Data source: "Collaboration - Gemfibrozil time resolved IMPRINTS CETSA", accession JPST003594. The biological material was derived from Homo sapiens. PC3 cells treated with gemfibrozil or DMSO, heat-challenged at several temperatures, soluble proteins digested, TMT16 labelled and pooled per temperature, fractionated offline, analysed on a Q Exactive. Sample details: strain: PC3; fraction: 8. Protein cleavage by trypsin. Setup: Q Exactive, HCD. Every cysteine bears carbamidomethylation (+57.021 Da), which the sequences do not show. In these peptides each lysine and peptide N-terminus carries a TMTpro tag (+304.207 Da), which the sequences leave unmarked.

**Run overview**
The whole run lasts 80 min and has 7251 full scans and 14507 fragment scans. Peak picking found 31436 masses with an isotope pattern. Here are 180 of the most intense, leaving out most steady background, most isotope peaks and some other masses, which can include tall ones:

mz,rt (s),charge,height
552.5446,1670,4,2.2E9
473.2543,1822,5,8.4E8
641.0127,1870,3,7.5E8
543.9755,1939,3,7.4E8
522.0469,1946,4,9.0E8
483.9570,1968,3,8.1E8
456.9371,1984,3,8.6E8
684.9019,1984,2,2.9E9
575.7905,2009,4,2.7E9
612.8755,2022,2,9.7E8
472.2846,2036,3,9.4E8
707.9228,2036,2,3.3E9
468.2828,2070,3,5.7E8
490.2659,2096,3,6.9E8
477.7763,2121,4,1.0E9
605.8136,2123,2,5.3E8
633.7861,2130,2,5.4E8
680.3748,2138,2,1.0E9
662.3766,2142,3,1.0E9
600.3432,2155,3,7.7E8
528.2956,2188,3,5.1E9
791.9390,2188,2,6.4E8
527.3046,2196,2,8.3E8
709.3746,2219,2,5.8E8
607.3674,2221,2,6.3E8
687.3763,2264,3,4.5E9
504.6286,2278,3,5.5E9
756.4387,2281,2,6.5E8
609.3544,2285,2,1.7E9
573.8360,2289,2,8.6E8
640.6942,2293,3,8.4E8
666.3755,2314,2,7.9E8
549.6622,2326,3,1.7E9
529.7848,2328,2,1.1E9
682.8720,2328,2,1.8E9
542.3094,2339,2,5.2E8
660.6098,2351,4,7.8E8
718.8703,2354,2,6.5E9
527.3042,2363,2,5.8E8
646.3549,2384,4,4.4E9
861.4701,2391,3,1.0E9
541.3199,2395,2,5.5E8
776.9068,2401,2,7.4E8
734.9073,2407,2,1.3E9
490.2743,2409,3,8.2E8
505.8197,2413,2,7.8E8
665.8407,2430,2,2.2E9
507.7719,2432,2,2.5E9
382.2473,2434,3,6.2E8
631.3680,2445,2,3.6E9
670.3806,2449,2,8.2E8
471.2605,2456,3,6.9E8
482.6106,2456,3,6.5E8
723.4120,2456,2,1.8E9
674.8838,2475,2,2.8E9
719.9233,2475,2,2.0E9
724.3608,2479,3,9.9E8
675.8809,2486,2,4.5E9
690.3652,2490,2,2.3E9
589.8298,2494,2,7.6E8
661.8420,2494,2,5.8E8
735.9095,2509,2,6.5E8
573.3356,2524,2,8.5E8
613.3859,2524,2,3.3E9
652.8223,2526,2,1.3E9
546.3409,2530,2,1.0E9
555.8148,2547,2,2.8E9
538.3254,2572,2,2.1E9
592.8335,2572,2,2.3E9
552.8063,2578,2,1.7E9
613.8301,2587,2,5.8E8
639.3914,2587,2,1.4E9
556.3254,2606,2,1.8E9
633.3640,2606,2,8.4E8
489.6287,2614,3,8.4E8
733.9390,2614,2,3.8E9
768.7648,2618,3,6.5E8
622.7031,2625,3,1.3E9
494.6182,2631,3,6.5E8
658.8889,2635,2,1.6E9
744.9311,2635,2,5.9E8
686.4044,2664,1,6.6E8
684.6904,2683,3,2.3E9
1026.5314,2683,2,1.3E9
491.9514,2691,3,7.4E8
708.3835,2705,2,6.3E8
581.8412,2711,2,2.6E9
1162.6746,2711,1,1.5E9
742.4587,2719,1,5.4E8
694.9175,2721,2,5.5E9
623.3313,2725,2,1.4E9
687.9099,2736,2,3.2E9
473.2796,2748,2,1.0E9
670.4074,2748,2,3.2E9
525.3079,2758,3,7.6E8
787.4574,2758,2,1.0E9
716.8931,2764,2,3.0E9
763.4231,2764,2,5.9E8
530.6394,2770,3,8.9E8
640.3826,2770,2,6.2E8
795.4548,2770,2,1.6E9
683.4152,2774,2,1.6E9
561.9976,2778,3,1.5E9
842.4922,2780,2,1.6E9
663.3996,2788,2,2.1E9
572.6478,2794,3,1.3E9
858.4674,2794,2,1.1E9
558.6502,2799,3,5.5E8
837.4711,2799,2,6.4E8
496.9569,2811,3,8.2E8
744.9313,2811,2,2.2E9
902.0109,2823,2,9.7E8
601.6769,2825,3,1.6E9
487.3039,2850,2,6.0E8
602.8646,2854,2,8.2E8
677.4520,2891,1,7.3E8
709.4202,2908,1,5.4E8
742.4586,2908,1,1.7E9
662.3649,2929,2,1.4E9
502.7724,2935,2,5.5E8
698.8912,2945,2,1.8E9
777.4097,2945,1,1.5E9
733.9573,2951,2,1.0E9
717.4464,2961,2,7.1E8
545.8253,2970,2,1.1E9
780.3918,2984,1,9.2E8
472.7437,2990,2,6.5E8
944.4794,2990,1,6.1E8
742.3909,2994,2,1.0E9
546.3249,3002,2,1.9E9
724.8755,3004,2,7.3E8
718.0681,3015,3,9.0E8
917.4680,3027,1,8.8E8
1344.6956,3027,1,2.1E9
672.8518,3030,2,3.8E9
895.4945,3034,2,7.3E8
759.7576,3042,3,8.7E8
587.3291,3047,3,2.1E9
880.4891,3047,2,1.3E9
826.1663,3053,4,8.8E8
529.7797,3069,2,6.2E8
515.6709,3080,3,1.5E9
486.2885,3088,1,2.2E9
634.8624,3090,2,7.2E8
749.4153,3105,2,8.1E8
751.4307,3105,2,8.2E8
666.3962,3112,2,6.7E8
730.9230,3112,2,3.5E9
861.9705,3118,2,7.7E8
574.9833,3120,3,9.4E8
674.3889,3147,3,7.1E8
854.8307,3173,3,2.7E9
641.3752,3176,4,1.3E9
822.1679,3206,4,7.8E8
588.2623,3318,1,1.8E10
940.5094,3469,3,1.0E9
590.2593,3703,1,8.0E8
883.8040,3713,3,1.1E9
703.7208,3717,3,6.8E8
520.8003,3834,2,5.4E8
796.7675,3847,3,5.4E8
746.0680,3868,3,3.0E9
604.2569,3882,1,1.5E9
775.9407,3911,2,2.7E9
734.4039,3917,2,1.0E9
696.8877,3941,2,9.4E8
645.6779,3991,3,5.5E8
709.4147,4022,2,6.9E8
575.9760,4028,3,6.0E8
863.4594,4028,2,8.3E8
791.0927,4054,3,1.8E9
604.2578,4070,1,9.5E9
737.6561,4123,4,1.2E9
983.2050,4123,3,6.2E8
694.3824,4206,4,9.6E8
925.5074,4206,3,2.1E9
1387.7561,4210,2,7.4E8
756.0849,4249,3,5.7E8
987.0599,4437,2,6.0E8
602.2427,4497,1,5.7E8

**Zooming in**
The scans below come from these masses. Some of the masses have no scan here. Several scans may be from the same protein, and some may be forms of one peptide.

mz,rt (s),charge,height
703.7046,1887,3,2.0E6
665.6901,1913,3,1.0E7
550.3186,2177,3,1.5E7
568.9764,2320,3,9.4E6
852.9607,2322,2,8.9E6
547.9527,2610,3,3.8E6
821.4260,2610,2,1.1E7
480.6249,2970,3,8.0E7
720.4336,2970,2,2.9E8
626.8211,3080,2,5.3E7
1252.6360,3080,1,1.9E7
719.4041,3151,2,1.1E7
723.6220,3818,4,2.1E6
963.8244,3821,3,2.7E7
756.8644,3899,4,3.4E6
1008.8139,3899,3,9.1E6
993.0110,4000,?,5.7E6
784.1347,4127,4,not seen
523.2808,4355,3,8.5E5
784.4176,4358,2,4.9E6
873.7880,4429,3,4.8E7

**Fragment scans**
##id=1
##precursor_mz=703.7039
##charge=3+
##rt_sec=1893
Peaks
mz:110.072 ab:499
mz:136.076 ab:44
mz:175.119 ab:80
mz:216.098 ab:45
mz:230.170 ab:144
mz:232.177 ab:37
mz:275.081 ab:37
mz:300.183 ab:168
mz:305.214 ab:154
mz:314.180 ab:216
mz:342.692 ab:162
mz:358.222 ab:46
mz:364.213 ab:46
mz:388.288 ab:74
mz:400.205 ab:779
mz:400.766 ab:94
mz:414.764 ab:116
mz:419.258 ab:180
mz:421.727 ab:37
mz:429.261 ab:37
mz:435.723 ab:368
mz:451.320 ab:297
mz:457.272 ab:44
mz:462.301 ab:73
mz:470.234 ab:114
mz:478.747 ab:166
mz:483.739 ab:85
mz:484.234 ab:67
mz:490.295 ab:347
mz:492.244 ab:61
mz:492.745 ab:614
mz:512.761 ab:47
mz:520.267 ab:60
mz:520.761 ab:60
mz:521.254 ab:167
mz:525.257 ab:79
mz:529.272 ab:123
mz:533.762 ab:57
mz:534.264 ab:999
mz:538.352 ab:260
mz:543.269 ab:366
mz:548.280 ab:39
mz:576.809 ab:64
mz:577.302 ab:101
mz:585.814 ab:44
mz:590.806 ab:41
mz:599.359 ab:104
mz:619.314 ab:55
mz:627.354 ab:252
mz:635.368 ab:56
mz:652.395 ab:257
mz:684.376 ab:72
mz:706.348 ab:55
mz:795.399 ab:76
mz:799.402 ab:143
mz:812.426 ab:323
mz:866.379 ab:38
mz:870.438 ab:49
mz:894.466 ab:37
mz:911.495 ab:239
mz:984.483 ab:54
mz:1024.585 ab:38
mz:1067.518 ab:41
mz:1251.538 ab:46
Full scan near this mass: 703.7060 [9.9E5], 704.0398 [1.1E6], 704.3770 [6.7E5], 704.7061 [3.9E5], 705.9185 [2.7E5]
Marked peaks: 110.072 -> imm H | 216.098 -> int. NT | 275.081 -> int. CN | 305.214 -> tag ion | 314.180 -> b3++ | 342.692 -> b4++ | 400.205 -> b5++ | 419.258 -> b1+ | 435.723 -> b6++ | 451.320 -> y1+ | 462.301 -> a2+ | 483.739 -> b7-H2O++ | 484.234 -> b7-NH3++ | 490.295 -> b2+ | 492.745 -> b7++ | 534.264 -> b8-H2O++ | 538.352 -> y2+ | 543.269 -> b8++ | 590.806 -> b9-H2O++ | 599.359 -> a3+ | 627.354 -> b3+ | 635.368 -> y3-NH3+ | 652.395 -> y3+ | 684.376 -> b4+ | 795.399 -> y4-NH3+ | 799.402 -> b5+ | 812.426 -> y4+ | 870.438 -> b6+ | 894.466 -> y5-NH3+ | 911.495 -> y5+ | 984.483 -> b7+ | 1024.585 -> y6+ | 1067.518 -> b8-H2O+
Best match: NAHGDANTIVCNSK
Probability: 99%
Source protein: Galectin-1 (LGALS1, P09382)

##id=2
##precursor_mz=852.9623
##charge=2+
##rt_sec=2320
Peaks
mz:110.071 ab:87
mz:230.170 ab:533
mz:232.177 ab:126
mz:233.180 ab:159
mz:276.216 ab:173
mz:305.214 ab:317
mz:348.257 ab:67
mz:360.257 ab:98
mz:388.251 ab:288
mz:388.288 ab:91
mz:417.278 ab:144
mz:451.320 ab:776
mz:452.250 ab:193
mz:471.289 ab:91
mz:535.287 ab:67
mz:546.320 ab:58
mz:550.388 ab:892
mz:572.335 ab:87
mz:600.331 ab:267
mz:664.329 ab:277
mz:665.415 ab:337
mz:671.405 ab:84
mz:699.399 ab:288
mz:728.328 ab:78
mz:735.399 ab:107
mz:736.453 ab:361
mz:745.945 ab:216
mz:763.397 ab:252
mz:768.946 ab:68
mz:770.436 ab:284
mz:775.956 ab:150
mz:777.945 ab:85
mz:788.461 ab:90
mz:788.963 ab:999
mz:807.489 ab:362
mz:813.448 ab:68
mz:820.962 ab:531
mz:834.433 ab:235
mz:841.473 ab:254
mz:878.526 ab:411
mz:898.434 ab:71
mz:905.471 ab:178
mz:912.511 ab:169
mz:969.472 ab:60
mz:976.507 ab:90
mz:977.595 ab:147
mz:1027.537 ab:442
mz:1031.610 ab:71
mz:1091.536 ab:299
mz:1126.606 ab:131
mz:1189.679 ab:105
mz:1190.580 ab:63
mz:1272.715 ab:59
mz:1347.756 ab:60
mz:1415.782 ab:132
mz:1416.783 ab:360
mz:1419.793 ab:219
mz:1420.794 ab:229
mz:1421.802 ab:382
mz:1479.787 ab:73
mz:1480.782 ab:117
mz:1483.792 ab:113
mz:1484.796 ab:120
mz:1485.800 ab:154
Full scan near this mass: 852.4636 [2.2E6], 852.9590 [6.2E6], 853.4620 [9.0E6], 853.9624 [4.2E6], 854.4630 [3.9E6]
Marked peaks: 305.214 -> tag ion | 451.320 -> y1+ | 452.250 -> b1+ | 535.287 -> b2-CH4SO+ | 550.388 -> y2+ | 664.329 -> b3-CH4SO+ | 665.415 -> y3+ | 728.328 -> b3+ | 736.453 -> y4+ | 763.397 -> b4-CH4SO+ | 807.489 -> y5+ | 820.962 -> precursor-CH4SO++ | 834.433 -> b5-CH4SO+ | 878.526 -> y6+ | 898.434 -> b5+ | 905.471 -> b6-CH4SO+ | 969.472 -> b6+ | 976.507 -> b7-CH4SO+ | 977.595 -> y7+ | 1091.536 -> b8-CH4SO+ | 1189.679 -> y9-CH4SO+
Best match: M(+15.99)M(+15.99)EVAAADVK
Probability: 99%
Source protein: Cytosolic non-specific dipeptidase (CNDP2, Q96KP4)

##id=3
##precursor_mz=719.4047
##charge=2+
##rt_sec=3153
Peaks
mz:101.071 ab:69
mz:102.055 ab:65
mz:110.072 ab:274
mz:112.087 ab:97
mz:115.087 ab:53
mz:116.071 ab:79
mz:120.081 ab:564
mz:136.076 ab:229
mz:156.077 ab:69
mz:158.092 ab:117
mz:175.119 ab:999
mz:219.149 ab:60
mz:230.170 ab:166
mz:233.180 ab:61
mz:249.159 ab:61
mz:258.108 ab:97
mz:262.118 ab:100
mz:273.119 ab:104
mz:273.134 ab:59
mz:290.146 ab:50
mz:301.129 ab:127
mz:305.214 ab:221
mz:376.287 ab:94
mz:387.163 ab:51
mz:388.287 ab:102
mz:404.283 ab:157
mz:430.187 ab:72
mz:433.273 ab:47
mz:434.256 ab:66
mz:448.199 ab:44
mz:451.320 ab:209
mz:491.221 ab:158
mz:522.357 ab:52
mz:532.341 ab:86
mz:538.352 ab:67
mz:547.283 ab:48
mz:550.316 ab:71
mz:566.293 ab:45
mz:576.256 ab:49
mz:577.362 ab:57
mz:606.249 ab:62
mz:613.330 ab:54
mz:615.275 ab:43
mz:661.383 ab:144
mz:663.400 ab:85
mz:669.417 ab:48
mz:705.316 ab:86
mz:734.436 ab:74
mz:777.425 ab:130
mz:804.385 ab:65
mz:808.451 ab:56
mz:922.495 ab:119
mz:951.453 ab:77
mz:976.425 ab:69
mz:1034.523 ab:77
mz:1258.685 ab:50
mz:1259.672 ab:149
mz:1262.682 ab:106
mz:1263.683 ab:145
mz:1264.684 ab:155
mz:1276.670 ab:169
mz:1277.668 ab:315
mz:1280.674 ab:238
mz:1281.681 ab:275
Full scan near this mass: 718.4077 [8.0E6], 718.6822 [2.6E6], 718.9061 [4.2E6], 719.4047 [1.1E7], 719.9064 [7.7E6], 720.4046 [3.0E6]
Marked peaks: 101.071 -> imm Q | 102.055 -> imm E | 112.087 -> imm R-NH3 | 120.081 -> imm F | 158.092 -> y1-NH3+ | 175.119 -> y1+ | 273.119 -> y2-NH3+ | 290.146 -> y2+ | 305.214 -> tag ion | 376.287 -> a1+ | 404.283 -> b1+ | 532.341 -> b2+ | 613.330 -> y5-NH3+ | 661.383 -> b3+ | 777.425 -> y6+ | 808.451 -> b4+ | 922.495 -> b5+ | 1034.523 -> y8+ | 1263.683 -> b8+ | 1264.684 -> b8+ M+1
Best match: VQEFNLIDR
Probability: 99%
Source protein: MOB kinase activator 1A (MOB1A, Q9H8S9) (or a close relative)

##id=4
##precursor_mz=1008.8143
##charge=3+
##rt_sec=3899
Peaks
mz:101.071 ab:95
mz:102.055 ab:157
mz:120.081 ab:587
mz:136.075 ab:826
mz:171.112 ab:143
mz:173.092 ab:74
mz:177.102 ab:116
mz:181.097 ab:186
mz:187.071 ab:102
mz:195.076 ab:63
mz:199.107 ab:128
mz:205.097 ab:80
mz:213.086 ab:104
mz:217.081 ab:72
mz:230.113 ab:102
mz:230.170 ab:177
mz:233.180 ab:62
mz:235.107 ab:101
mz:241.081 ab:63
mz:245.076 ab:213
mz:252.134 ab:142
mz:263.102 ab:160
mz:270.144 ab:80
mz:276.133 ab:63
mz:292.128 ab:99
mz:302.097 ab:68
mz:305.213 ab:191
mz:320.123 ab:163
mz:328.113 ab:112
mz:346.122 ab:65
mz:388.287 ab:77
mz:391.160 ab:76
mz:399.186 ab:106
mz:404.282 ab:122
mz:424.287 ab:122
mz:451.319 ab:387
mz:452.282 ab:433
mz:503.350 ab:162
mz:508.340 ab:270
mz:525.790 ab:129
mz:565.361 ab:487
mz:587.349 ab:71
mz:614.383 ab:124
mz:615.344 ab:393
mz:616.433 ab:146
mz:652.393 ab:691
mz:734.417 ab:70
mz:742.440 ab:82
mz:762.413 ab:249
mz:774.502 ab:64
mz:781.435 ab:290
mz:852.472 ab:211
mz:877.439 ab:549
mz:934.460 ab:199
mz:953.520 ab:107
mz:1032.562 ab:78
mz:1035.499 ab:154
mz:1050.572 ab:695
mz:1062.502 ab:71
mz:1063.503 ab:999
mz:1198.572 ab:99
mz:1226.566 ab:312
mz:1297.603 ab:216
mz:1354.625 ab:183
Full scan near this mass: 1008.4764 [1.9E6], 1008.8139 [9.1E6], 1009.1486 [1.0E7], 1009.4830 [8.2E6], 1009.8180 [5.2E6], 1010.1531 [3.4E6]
Marked peaks: 101.071 -> imm Q | 102.055 -> imm E | 120.081 -> imm F | 136.075 -> imm Y | 171.112 -> int. PT-CO | 173.092 -> int. TA | 177.102 -> int. GF-CO | 181.097 -> int. PT-H2O | 187.071 -> int. GE | 199.107 -> int. PT | 205.097 -> int. GF | 217.081 -> int. ES | 230.113 -> int. TQ | 235.107 -> int. YA | 245.076 -> int. DE | 252.134 -> int. PTA-H2O | 263.102 -> int. FN(+0.98) | 270.144 -> int. PTA | 276.133 -> int. AGF | 292.128 -> int. YAG | 302.097 -> int. N(+0.98)GE | 305.213 -> tag ion | 320.123 -> int. FN(+0.98)G | 328.113 -> int. DET-H2O | 346.122 -> int. DET | 391.160 -> int. AGFD | 399.186 -> int. PTAE | 424.287 -> a1+ | 451.319 -> y1+ | 452.282 -> b1+ | 508.340 -> y2+ | 525.790 -> y8++ | 565.361 -> y3+ | 587.349 -> a2+ | 615.344 -> b2+ | 652.393 -> y4+ | 734.417 -> a3+ | 762.413 -> b3+ | 781.435 -> y5+ | 852.472 -> y6+ | 877.439 -> b4+ | 934.460 -> b5+ | 953.520 -> y7+ | 1032.562 -> y8-H2O+ | 1050.572 -> y8+ | 1063.503 -> b6+ | 1198.572 -> a7+ | 1226.566 -> b7+ | 1297.603 -> b8+ | 1354.625 -> b9+
Best match: FYFN(+0.98)GEYAGFDETQPTAESGGK
Probability: 99%
Source protein: Phosphoserine phosphatase (PSPH, P78330)

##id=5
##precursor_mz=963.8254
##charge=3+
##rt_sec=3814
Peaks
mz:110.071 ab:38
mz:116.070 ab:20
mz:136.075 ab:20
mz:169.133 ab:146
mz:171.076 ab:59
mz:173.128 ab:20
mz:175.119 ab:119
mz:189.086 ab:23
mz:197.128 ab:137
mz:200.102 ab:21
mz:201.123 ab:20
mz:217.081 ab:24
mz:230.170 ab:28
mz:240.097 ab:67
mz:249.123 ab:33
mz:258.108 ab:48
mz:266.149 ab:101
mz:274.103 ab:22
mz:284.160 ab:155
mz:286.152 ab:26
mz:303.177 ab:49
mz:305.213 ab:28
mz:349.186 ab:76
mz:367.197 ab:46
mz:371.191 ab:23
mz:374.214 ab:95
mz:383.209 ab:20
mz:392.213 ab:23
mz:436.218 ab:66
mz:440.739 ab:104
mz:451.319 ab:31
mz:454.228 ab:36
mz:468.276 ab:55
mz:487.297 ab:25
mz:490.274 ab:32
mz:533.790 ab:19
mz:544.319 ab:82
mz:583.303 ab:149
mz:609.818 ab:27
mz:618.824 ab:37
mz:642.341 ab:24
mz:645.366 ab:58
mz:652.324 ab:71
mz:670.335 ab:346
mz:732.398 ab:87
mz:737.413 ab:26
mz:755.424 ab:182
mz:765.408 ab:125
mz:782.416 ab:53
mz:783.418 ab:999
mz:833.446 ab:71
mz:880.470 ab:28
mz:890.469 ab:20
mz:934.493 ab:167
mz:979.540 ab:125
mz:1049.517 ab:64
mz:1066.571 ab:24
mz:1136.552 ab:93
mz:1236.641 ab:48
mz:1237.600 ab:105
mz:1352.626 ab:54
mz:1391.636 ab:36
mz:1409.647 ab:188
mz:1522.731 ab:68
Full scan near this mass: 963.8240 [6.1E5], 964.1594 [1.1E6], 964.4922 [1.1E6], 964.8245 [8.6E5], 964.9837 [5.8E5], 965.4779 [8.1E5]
Marked peaks: 136.075 -> imm Y | 169.133 -> int. PV-CO | 171.076 -> int. ST-H2O | 173.128 -> int. SI-CO | 175.119 -> y1+ | 189.086 -> int. ST | 197.128 -> int. PV | 200.102 -> int. AQ | 201.123 -> int. SI | 217.081 -> int. DT | 266.149 -> int. PVS-H2O | 274.103 -> int. GDT | 284.160 -> int. PVS | 286.152 -> y2-NH3+ | 303.177 -> y2+ | 305.213 -> tag ion | 374.214 -> y3+ | 468.276 -> b1+ | 487.297 -> y4+ | 544.319 -> y5+ | 583.303 -> b2+ | 642.341 -> a3+ | 645.366 -> y6+ | 652.324 -> b3-H2O+ | 670.335 -> b3+ | 732.398 -> y7+ | 755.424 -> a4+ | 765.408 -> b4-H2O+ | 783.418 -> b4+ | 833.446 -> y8+ | 880.470 -> b5+ | 934.493 -> y9+ | 979.540 -> b6+ | 1049.517 -> y10+ | 1066.571 -> b7+ | 1136.552 -> y11+ | 1236.641 -> b9-H2O+ | 1237.600 -> y12+ | 1352.626 -> y13+ | 1391.636 -> y14-H2O+ | 1409.647 -> y14+ | 1522.731 -> y15+
Best match: YDSIPVSTSLLGDTSDTTSTGLAQR
Probability: 99%
Source protein: Proteasome assembly chaperone 4 (PSMG4, Q5JS54)

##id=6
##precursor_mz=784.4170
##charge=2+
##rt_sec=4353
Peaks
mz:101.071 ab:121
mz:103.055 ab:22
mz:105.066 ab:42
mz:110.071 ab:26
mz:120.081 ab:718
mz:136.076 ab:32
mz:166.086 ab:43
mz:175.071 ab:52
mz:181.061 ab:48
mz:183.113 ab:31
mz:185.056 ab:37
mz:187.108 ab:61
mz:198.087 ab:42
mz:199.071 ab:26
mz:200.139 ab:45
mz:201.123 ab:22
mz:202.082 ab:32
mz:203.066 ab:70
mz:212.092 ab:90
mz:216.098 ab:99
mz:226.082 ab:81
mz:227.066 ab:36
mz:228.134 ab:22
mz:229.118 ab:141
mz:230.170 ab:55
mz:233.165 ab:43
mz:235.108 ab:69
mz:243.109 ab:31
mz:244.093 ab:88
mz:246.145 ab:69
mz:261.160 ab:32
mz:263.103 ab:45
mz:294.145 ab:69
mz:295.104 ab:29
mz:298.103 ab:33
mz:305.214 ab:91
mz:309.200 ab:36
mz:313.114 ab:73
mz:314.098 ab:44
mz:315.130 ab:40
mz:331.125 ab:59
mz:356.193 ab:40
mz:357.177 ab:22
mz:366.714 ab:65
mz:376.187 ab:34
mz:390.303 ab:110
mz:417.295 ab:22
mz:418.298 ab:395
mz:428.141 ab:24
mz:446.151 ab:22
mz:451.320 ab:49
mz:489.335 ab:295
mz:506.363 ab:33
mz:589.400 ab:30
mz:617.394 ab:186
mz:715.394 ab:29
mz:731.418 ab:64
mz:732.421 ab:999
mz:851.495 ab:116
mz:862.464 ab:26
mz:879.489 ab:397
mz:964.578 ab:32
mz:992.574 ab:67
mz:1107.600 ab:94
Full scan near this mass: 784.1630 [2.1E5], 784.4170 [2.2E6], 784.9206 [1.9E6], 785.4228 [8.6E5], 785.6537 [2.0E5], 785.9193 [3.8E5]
Marked peaks: 101.071 -> imm Q | 120.081 -> imm F | 175.071 -> int. DS-CO | 185.056 -> int. DS-H2O | 198.087 -> int. SQ-H2O | 203.066 -> int. DS | 216.098 -> int. SQ | 228.134 -> y2-H2O+ | 229.118 -> y2-NH3+ | 233.165 -> int. FL-CO | 235.108 -> int. DF-CO | 243.109 -> int. QN | 244.093 -> int. QD | 246.145 -> y2+ | 261.160 -> int. FL | 263.103 -> int. DF | 305.214 -> tag ion | 313.114 -> int. DSQ-H2O | 315.130 -> int. AQD | 331.125 -> int. DSQ | 356.193 -> y3-H2O+ | 357.177 -> y3-NH3+ | 376.187 -> int. DFL | 390.303 -> a1+ | 418.298 -> b1+ | 489.335 -> b2+ | 589.400 -> a3+ | 617.394 -> b3+ | 715.394 -> b4-NH3+ | 732.421 -> b4+ | 851.495 -> a5+ | 862.464 -> b5-NH3+ | 879.489 -> b5+ | 964.578 -> a6+ | 992.574 -> b6+ | 1107.600 -> b7+
Best match: LAQDFLDSQNL
Probability: 99%
Source protein: Dipeptidyl peptidase 3 (DPP3, Q9NY33)

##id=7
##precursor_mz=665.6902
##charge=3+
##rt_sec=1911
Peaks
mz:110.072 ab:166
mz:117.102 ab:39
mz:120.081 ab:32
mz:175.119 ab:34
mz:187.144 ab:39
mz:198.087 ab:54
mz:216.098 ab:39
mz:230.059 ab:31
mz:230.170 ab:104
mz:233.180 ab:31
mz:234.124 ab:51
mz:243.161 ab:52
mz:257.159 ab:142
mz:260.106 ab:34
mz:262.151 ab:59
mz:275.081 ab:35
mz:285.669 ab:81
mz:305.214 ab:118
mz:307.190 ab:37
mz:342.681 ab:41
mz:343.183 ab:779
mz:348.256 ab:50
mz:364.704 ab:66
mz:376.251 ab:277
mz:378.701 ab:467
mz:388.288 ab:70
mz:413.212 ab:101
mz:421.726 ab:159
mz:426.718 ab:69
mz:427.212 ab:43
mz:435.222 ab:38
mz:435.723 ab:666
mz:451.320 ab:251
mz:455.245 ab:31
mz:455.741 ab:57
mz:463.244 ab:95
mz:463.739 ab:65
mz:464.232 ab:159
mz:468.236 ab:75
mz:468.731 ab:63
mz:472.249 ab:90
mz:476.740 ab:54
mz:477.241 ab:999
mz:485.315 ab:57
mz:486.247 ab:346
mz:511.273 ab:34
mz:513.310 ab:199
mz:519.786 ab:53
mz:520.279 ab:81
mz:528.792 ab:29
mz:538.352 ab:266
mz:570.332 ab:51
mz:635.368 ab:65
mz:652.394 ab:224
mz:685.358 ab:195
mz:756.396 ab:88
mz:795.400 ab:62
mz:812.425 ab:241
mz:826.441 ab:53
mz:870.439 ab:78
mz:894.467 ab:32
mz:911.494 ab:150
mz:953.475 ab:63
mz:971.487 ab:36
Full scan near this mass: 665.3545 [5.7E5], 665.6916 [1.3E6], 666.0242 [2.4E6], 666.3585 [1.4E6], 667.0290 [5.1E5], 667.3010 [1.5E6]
Against scan 1, the neutral mass is about 114.04 Da lighter. The peaks in common include scan 1's y1+, y2+, y3+, y4+ and y5+. Shifted by that mass, divided by the ion's charge: scan 1's b2+ to 376.251 (b1+ here), b3+ to 513.310 (b2+ here), b3++ to 257.159 (b2++ here), b4+ to 570.332 (b3+ here), b4++ to 285.669 (b3++ here).
Marked peaks: 110.072 -> imm H | 198.087 -> int. NT-H2O | 216.098 -> int. NT | 257.159 -> b2++ | 260.106 -> int. VC | 275.081 -> int. CN | 285.669 -> b3++ | 305.214 -> tag ion | 343.183 -> b4++ | 348.256 -> a1+ | 376.251 -> b1+ | 378.701 -> b5++ | 426.718 -> b6-H2O++ | 427.212 -> b6-NH3++ | 435.723 -> b6++ | 451.320 -> y1+ | 477.241 -> b7-H2O++ | 485.315 -> a2+ | 486.247 -> b7++ | 513.310 -> b2+ | 538.352 -> y2+ | 570.332 -> b3+ | 635.368 -> y3-NH3+ | 652.394 -> y3+ | 685.358 -> b4+ | 756.396 -> b5+ | 795.400 -> y4-NH3+ | 812.425 -> y4+ | 870.439 -> b6+ | 894.467 -> y5-NH3+ | 911.494 -> y5+ | 953.475 -> b7-H2O+ | 971.487 -> b7+
Best match: AHGDANTIVCNSK
Probability: 99%
Source protein: Galectin-1 (LGALS1, P09382)

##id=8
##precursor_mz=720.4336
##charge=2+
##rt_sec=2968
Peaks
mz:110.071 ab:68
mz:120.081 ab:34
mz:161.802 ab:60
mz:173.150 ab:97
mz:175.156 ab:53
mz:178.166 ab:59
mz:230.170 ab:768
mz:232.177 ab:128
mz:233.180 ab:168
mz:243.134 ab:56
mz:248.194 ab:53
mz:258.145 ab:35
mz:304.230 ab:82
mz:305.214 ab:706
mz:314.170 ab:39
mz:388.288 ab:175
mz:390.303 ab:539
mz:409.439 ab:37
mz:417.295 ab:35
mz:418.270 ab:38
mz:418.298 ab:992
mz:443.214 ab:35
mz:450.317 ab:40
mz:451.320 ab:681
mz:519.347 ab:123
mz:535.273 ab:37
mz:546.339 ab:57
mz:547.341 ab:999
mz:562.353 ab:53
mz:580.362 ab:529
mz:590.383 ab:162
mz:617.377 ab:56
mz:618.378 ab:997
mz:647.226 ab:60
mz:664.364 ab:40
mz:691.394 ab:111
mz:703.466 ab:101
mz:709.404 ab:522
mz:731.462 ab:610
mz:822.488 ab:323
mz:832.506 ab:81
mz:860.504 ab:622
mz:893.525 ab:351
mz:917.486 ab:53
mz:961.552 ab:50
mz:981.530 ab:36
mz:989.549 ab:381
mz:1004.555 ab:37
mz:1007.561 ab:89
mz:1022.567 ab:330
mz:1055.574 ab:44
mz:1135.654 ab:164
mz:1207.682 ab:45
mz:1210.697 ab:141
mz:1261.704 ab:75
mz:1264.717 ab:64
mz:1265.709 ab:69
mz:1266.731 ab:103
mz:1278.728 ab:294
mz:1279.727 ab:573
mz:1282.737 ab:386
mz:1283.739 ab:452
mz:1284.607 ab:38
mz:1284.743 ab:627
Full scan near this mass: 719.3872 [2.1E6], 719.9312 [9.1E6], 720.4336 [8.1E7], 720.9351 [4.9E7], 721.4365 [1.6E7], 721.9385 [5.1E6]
Marked peaks: 243.134 -> int. LE | 305.214 -> tag ion | 314.170 -> int. EAL | 390.303 -> a1+ | 418.298 -> b1+ | 443.214 -> int. EALE | 451.320 -> y1+ | 519.347 -> a2+ | 547.341 -> b2+ | 562.353 -> y2-H2O+ | 580.362 -> y2+ | 590.383 -> a3+ | 618.378 -> b3+ | 691.394 -> y3-H2O+ | 703.466 -> a4+ | 709.404 -> y3+ | 731.462 -> b4+ | 822.488 -> y4+ | 832.506 -> a5+ | 860.504 -> b5+ | 893.525 -> y5+ | 961.552 -> a6+ | 989.549 -> b6+ | 1004.555 -> y6-H2O+ | 1022.567 -> y6+
Best match: LEALEEK
Probability: 95%
Source protein: Histidine--tRNA ligase, cytoplasmic (HARS1, P12081) (or a close relative)

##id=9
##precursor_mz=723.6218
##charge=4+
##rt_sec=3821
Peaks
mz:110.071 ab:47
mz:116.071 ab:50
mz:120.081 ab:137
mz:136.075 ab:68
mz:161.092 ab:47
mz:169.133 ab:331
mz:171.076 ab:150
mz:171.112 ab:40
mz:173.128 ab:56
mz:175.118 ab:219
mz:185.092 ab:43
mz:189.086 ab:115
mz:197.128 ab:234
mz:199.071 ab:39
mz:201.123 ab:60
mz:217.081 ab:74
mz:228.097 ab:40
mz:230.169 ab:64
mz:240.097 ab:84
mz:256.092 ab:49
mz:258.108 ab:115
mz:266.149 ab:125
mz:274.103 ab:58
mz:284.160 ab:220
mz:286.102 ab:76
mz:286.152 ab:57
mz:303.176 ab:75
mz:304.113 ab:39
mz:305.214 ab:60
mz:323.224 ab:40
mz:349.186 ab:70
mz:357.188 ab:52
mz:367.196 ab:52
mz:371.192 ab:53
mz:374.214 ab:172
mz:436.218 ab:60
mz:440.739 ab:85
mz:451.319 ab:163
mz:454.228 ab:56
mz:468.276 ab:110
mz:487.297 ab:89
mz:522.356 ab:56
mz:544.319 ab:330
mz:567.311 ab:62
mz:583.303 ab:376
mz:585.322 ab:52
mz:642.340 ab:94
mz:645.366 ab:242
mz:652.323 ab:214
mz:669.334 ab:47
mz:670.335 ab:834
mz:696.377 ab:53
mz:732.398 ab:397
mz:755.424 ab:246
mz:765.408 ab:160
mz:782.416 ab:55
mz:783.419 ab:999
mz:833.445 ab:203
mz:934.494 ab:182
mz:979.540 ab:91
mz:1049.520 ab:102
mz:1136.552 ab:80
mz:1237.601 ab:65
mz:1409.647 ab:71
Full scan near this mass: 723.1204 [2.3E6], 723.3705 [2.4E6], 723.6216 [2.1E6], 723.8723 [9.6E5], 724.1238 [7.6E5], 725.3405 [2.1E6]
Marked peaks: 136.075 -> imm Y | 161.092 -> int. ST-CO | 169.133 -> int. PV-CO | 171.076 -> int. ST-H2O | 171.112 -> int. LG | 173.128 -> int. SI-CO | 175.118 -> y1+ | 189.086 -> int. ST | 197.128 -> int. PV | 199.071 -> int. DT-H2O | 201.123 -> int. SI | 217.081 -> int. DT | 256.092 -> int. GDT-H2O | 266.149 -> int. PVS-H2O | 274.103 -> int. GDT | 284.160 -> int. PVS | 286.102 -> int. DTS-H2O | 286.152 -> y2-NH3+ | 303.176 -> y2+ | 304.113 -> int. DTS | 305.214 -> tag ion | 357.188 -> y3-NH3+ | 374.214 -> y3+ | 468.276 -> b1+ | 487.297 -> y4+ | 544.319 -> y5+ | 583.303 -> b2+ | 585.322 -> int. PVSTSL | 642.340 -> a3+ | 645.366 -> y6+ | 652.323 -> b3-H2O+ | 670.335 -> b3+ | 732.398 -> y7+ | 755.424 -> a4+ | 765.408 -> b4-H2O+ | 783.419 -> b4+ | 833.445 -> y8+ | 934.494 -> y9+ | 979.540 -> b6+ | 1049.520 -> y10+ | 1136.552 -> y11+ | 1237.601 -> y12+ | 1409.647 -> y14+
Best match: YDSIPVSTSLLGDTSDTTSTGLAQR via the M+2 peak
Probability: 99%
Source protein: Proteasome assembly chaperone 4 (PSMG4, Q5JS54)

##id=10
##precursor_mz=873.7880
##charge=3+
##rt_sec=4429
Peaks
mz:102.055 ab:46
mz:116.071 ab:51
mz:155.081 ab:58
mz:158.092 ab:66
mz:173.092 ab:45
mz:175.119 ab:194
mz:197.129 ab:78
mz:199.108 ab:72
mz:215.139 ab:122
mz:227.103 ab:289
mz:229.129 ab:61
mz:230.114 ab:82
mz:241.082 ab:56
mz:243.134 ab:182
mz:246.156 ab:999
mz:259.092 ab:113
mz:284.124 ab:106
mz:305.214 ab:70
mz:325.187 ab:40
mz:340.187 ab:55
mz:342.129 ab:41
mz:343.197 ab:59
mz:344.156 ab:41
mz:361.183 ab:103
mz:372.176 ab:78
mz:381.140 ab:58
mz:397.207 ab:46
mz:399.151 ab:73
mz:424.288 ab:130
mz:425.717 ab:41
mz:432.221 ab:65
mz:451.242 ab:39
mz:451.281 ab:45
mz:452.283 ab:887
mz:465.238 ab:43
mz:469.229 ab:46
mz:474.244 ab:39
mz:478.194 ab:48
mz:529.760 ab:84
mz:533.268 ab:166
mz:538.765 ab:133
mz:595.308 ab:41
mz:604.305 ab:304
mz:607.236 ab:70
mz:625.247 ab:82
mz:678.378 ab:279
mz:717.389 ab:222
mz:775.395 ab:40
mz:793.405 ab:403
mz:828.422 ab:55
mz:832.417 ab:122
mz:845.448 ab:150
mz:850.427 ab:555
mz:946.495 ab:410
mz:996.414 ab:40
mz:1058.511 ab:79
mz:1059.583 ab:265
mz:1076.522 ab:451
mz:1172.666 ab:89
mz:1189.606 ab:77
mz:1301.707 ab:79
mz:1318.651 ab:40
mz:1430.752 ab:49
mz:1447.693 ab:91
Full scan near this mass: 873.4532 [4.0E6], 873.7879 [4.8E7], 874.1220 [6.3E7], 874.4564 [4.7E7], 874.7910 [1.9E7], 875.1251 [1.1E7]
Marked peaks: 102.055 -> imm E | 155.081 -> int. GP | 158.092 -> y1-NH3+ | 173.092 -> int. AT | 175.119 -> y1+ | 197.129 -> int. LT-H2O | 199.108 -> int. PE-CO | 215.139 -> int. LT | 227.103 -> int. PE | 229.129 -> y2-NH3+ | 230.114 -> int. TQ | 241.082 -> int. EE-H2O | 243.134 -> int. EL | 246.156 -> y2+ | 259.092 -> int. EE | 284.124 -> int. GPE | 305.214 -> tag ion | 325.187 -> int. LTQ-H2O | 340.187 -> int. PEL | 342.129 -> int. PED | 343.197 -> int. LTQ | 344.156 -> y3-NH3+ | 361.183 -> y3+ | 372.176 -> int. ELE | 397.207 -> int. GPEL | 399.151 -> int. PEDG | 424.288 -> a1+ | 432.221 -> y4+ | 452.283 -> b1+ | 465.238 -> y9-NH3++ | 469.229 -> int. PELE | 533.268 -> y5+ | 604.305 -> y6+ | 625.247 -> int. PEDGPE | 678.378 -> b3+ | 717.389 -> y7+ | 775.395 -> b4-H2O+ | 793.405 -> b4+ | 828.422 -> y8-NH3+ | 832.417 -> b5-H2O+ | 845.448 -> y8+ | 850.427 -> b5+ | 946.495 -> y9+ | 1058.511 -> b7-H2O+ | 1059.583 -> y10+ | 1076.522 -> b7+ | 1172.666 -> y11+ | 1189.606 -> b8+ | 1301.707 -> y12+ | 1318.651 -> b9+ | 1430.752 -> y13+ | 1447.693 -> b10+
Best match: FPEDGPELEEILTQLATADAR
Probability: 99%
Source protein: Dipeptidyl peptidase 3 (DPP3, Q9NY33)

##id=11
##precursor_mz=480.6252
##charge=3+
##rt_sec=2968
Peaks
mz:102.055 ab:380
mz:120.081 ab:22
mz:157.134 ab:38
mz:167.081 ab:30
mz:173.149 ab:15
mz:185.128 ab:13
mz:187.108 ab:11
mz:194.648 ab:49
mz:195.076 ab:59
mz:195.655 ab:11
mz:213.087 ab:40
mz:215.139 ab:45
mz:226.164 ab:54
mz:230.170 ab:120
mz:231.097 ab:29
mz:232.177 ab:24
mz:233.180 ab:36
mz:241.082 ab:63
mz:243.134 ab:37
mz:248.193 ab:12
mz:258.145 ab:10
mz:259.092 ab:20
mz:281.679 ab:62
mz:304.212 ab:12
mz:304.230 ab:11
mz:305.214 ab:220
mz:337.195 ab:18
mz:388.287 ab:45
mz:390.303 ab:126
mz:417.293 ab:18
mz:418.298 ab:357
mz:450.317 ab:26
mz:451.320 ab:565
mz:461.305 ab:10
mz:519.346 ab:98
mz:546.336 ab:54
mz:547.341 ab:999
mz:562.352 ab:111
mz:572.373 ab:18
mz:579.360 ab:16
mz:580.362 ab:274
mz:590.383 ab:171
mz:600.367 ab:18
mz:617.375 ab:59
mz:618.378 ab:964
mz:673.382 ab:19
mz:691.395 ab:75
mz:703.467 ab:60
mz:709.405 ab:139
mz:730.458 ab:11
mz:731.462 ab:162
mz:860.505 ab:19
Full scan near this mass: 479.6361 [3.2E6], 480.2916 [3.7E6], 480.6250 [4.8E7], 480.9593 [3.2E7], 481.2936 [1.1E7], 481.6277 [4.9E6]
Same neutral mass as scan 8, at another charge and at about the same time. Shared peaks include that scan's b1+, b2+, b3+, b4+, b5+, y1+, y2+ and y3+.
Marked peaks: 102.055 -> imm E | 157.134 -> int. AL-CO | 185.128 -> int. AL | 215.139 -> int. LE-CO | 226.164 -> y1++ | 231.097 -> int. EE-CO | 241.082 -> int. EE-H2O | 243.134 -> int. LE | 259.092 -> int. EE | 281.679 -> y2-H2O++ | 305.214 -> tag ion | 390.303 -> a1+ | 418.298 -> b1+ | 451.320 -> y1+ | 519.346 -> a2+ | 547.341 -> b2+ | 562.352 -> y2-H2O+ | 580.362 -> y2+ | 590.383 -> a3+ | 600.367 -> b3-H2O+ | 618.378 -> b3+ | 691.395 -> y3-H2O+ | 703.467 -> a4+ | 709.405 -> y3+ | 731.462 -> b4+ | 860.505 -> b5+
Best match: LEALEEK
Probability: 95%
Source protein: Histidine--tRNA ligase, cytoplasmic (HARS1, P12081) (or a close relative)

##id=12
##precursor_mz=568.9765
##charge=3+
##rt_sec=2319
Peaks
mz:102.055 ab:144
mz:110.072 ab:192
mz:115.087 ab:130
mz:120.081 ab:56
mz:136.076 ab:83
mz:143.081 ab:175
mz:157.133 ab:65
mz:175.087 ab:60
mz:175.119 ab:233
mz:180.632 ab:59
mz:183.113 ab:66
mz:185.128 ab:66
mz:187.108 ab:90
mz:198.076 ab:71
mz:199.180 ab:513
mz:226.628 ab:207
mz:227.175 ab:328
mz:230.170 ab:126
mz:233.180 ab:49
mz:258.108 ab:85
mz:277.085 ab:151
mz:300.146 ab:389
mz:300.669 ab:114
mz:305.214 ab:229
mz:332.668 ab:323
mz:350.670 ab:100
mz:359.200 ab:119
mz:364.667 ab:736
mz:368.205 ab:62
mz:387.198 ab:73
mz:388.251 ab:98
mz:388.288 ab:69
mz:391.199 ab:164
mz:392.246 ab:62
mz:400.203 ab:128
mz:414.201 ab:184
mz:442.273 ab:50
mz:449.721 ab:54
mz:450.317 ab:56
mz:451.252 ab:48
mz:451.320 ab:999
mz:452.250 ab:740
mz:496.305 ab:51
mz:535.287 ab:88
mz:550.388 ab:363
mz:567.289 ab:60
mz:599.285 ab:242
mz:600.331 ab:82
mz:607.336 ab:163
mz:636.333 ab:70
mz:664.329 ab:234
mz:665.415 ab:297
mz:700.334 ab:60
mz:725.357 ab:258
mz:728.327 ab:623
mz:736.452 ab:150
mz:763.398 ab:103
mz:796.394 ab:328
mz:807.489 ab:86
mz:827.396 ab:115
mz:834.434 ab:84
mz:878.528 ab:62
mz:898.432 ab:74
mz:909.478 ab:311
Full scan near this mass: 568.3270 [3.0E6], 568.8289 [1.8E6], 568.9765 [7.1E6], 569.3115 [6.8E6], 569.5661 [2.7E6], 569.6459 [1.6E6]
The same neutral mass as scan 2, at another charge and at about the same time. Recurring here: scan 2's b3+, b5+, y1+, y2+, y3+, y4+, y5+ and y6+.
Marked peaks: 102.055 -> imm E | 258.108 -> int. AAD | 305.214 -> tag ion | 451.320 -> y1+ | 452.250 -> b1+ | 535.287 -> b2-CH4SO+ | 550.388 -> y2+ | 599.285 -> b2+ | 664.329 -> b3-CH4SO+ | 665.415 -> y3+ | 700.334 -> a3+ | 728.327 -> b3+ | 736.452 -> y4+ | 763.398 -> b4-CH4SO+ | 807.489 -> y5+ | 827.396 -> b4+ | 834.434 -> b5-CH4SO+ | 878.528 -> y6+ | 898.432 -> b5+
Best match: M(+15.99)M(+15.99)EVAAADVK
Probability: 99%
Source protein: Cytosolic non-specific dipeptidase (CNDP2, Q96KP4)

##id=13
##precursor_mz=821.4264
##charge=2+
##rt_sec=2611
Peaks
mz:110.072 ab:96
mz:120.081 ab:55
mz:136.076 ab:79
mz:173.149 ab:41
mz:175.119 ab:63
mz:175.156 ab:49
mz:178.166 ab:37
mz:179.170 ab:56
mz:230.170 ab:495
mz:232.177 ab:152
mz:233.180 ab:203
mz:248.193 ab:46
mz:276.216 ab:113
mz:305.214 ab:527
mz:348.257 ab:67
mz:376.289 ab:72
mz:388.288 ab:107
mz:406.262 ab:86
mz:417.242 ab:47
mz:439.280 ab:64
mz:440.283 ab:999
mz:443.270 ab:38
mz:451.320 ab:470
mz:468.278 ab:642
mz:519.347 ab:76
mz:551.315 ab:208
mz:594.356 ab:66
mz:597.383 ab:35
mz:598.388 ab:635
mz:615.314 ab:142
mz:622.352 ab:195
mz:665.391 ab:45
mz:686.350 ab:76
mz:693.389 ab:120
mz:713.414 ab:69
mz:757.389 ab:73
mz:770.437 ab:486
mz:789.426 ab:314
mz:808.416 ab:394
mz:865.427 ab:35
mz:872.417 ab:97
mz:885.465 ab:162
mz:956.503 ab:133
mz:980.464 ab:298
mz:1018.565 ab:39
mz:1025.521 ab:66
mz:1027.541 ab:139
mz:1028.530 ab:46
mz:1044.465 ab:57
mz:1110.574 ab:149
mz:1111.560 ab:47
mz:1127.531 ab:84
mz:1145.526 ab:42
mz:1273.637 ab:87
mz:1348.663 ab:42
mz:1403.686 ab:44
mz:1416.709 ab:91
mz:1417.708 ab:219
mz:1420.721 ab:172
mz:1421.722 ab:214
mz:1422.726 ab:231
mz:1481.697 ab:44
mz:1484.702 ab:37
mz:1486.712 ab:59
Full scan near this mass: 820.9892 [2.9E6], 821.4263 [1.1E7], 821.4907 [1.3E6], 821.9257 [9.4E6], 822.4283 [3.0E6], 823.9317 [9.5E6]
Marked peaks: 120.081 -> imm F | 136.076 -> imm Y | 305.214 -> tag ion | 440.283 -> a1+ | 451.320 -> y1+ | 468.278 -> b1+ | 551.315 -> b2-CH4SO+ | 598.388 -> y2+ | 615.314 -> b2+ | 622.352 -> b3-CH4SO+ | 686.350 -> b3+ | 693.389 -> b4-CH4SO+ | 713.414 -> y3+ | 757.389 -> b4+ | 770.437 -> y4+ | 789.426 -> precursor-CH4SO++ | 808.416 -> b5-CH4SO+ | 872.417 -> b5+ | 885.465 -> y5+ | 956.503 -> y6+ | 980.464 -> b7-CH4SO+ | 1027.541 -> y7+ | 1044.465 -> b7+ | 1110.574 -> y8-CH4SO+ | 1127.531 -> b8-CH4SO+
Best match: YM(+15.99)AADGDFK
Probability: 99%
Source protein: Galectin-1 (LGALS1, P09382)

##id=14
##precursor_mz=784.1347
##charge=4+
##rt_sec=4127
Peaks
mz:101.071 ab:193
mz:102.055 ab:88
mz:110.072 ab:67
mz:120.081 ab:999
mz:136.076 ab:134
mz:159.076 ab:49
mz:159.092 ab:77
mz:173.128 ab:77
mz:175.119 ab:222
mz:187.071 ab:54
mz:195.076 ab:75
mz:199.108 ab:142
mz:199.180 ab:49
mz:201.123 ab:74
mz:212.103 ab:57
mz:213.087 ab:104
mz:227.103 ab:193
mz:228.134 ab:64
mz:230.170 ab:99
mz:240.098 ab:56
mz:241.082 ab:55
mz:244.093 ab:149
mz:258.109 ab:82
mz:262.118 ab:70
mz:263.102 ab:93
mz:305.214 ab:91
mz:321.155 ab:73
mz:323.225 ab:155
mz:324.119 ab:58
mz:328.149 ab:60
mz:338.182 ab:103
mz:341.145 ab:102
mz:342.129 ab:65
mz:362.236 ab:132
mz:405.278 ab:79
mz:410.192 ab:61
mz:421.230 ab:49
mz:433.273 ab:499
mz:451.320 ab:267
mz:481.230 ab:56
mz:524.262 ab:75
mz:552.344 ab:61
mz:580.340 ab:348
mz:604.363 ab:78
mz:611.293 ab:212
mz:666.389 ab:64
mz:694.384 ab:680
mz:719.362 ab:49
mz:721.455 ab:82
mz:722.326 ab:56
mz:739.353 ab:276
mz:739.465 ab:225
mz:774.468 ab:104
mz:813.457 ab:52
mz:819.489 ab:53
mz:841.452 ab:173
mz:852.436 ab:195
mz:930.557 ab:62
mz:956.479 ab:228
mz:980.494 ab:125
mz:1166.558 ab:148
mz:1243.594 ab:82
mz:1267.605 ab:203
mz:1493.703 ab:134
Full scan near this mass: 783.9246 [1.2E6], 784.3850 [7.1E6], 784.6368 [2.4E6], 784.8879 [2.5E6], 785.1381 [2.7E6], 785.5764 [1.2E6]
Marked peaks: 101.071 -> imm Q | 102.055 -> imm E | 120.081 -> imm F | 136.076 -> imm Y | 159.076 -> int. TG | 159.092 -> imm W | 173.128 -> int. TV-CO | 175.119 -> y1+ | 187.071 -> int. GE | 199.108 -> int. PE-CO | 201.123 -> int. TV | 212.103 -> int. NP | 227.103 -> int. PE | 228.134 -> int. IN | 240.098 -> int. QE-H2O | 244.093 -> int. DQ | 258.109 -> int. QE | 262.118 -> int. FN | 263.102 -> int. FD | 305.214 -> tag ion | 321.155 -> y2-NH3+ | 328.149 -> int. PET | 338.182 -> y2+ | 341.145 -> int. NPE | 362.236 -> b1+ | 405.278 -> a2+ | 433.273 -> b2+ | 524.262 -> y3+ | 552.344 -> a3+ | 580.340 -> b3+ | 611.293 -> y4+ | 666.389 -> a4+ | 694.384 -> b4+ | 722.326 -> y5-NH3+ | 739.353 -> y5+ | 813.457 -> a5+ | 841.452 -> b5+ | 852.436 -> y6+ | 956.479 -> b6+ | 980.494 -> y7+ | 1166.558 -> y9+ | 1267.605 -> y10+ | 1493.703 -> y12+
Best match: GAFNFDQETVINPETGEQIQSWYR
Probability: 99%
Source protein: Dipeptidyl peptidase 3 (DPP3, Q9NY33)

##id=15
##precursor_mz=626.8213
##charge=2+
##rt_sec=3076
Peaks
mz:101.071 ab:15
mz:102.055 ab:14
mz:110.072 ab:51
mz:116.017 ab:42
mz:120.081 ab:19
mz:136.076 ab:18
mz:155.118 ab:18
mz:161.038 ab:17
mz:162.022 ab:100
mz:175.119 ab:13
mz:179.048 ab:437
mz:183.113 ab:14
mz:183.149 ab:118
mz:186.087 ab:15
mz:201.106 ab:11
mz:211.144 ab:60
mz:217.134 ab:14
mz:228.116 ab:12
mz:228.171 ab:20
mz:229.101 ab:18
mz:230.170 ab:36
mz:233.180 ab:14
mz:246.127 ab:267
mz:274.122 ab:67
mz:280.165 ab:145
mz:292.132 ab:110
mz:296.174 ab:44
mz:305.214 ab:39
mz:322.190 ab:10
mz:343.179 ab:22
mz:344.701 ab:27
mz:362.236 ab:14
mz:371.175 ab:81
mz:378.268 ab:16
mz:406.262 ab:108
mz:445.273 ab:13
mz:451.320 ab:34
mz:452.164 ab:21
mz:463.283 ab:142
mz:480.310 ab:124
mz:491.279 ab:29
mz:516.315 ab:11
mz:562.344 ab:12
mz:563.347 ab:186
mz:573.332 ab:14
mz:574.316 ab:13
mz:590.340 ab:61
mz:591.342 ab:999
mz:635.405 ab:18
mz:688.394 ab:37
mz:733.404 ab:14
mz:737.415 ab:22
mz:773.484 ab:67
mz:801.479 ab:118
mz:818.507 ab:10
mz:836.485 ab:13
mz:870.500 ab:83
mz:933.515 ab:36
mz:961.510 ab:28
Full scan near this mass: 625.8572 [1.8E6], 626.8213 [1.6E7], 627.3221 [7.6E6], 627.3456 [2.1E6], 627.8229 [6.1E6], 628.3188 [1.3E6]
Marked peaks: 101.071 -> imm Q | 161.038 -> y1-H2O+ | 179.048 -> y1+ | 183.149 -> int. PL-CO | 186.087 -> int. GQ | 211.144 -> int. PL | 274.122 -> y2-H2O+ | 292.132 -> y2+ | 305.214 -> tag ion | 371.175 -> int. PLC | 378.268 -> a1+ | 406.262 -> b1+ | 445.273 -> b2-H2O+ | 452.164 -> y3+ | 463.283 -> b2+ | 563.347 -> a3+ | 573.332 -> b3-H2O+ | 574.316 -> b3-NH3+ | 591.342 -> b3+ | 688.394 -> b4+ | 773.484 -> a5+ | 801.479 -> b5+ | 933.515 -> a6+ | 961.510 -> b6+
Best match: TGQPLCIC
Probability: 99%
Source protein: Histidine--tRNA ligase, cytoplasmic (HARS1, P12081)

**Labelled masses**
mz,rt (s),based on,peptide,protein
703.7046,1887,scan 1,NAHGDANTIVCNSK,LGALS1
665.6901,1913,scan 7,AHGDANTIVCNSK,LGALS1
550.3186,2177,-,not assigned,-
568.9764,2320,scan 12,M(+15.99)M(+15.99)EVAAADVK,CNDP2
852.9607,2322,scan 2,M(+15.99)M(+15.99)EVAAADVK,CNDP2
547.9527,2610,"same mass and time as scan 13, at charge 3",YM(+15.99)AADGDFK,LGALS1
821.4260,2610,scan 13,YM(+15.99)AADGDFK,LGALS1
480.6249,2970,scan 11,LEALEEK,HARS1 (or a close relative)
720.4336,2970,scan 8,LEALEEK,HARS1 (or a close relative)
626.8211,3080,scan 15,TGQPLCIC,HARS1
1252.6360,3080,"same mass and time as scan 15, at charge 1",TGQPLCIC,HARS1
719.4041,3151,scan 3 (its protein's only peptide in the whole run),VQEFNLIDR,MOB1A (or a close relative) (rests on one peptide)
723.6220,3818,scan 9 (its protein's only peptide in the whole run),YDSIPVSTSLLGDTSDTTSTGLAQR via the M+2 peak,PSMG4 (rests on one peptide)
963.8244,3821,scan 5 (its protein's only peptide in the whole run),YDSIPVSTSLLGDTSDTTSTGLAQR,PSMG4 (rests on one peptide)
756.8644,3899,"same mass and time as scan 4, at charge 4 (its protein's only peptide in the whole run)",FYFN(+0.98)GEYAGFDETQPTAESGGK,PSPH (rests on one peptide)
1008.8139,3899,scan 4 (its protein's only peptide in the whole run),FYFN(+0.98)GEYAGFDETQPTAESGGK,PSPH (rests on one peptide)
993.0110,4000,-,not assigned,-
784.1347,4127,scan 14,GAFNFDQETVINPETGEQIQSWYR,DPP3
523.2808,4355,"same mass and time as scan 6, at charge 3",LAQDFLDSQNL,DPP3
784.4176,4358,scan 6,LAQDFLDSQNL,DPP3
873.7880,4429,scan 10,FPEDGPELEEILTQLATADAR,DPP3

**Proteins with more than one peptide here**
- Scans 1, 7 and 13: 3 peptides of Galectin-1 (LGALS1, P09382). These scans cover residues 51-64 and 120-128 of its 135 residues.
- Scans 6, 10 and 14: 3 peptides of Dipeptidyl peptidase 3 (DPP3, Q9NY33). These scans cover residues 183-193, 467-490 and 704-724 of its 737 residues.
- Scans 8, 11 and 15: 2 peptides of Histidine--tRNA ligase, cytoplasmic (HARS1, P12081). These scans cover residues 397-403 and 502-509 of its 509 residues. 1 of the peptides could also come from a close relative.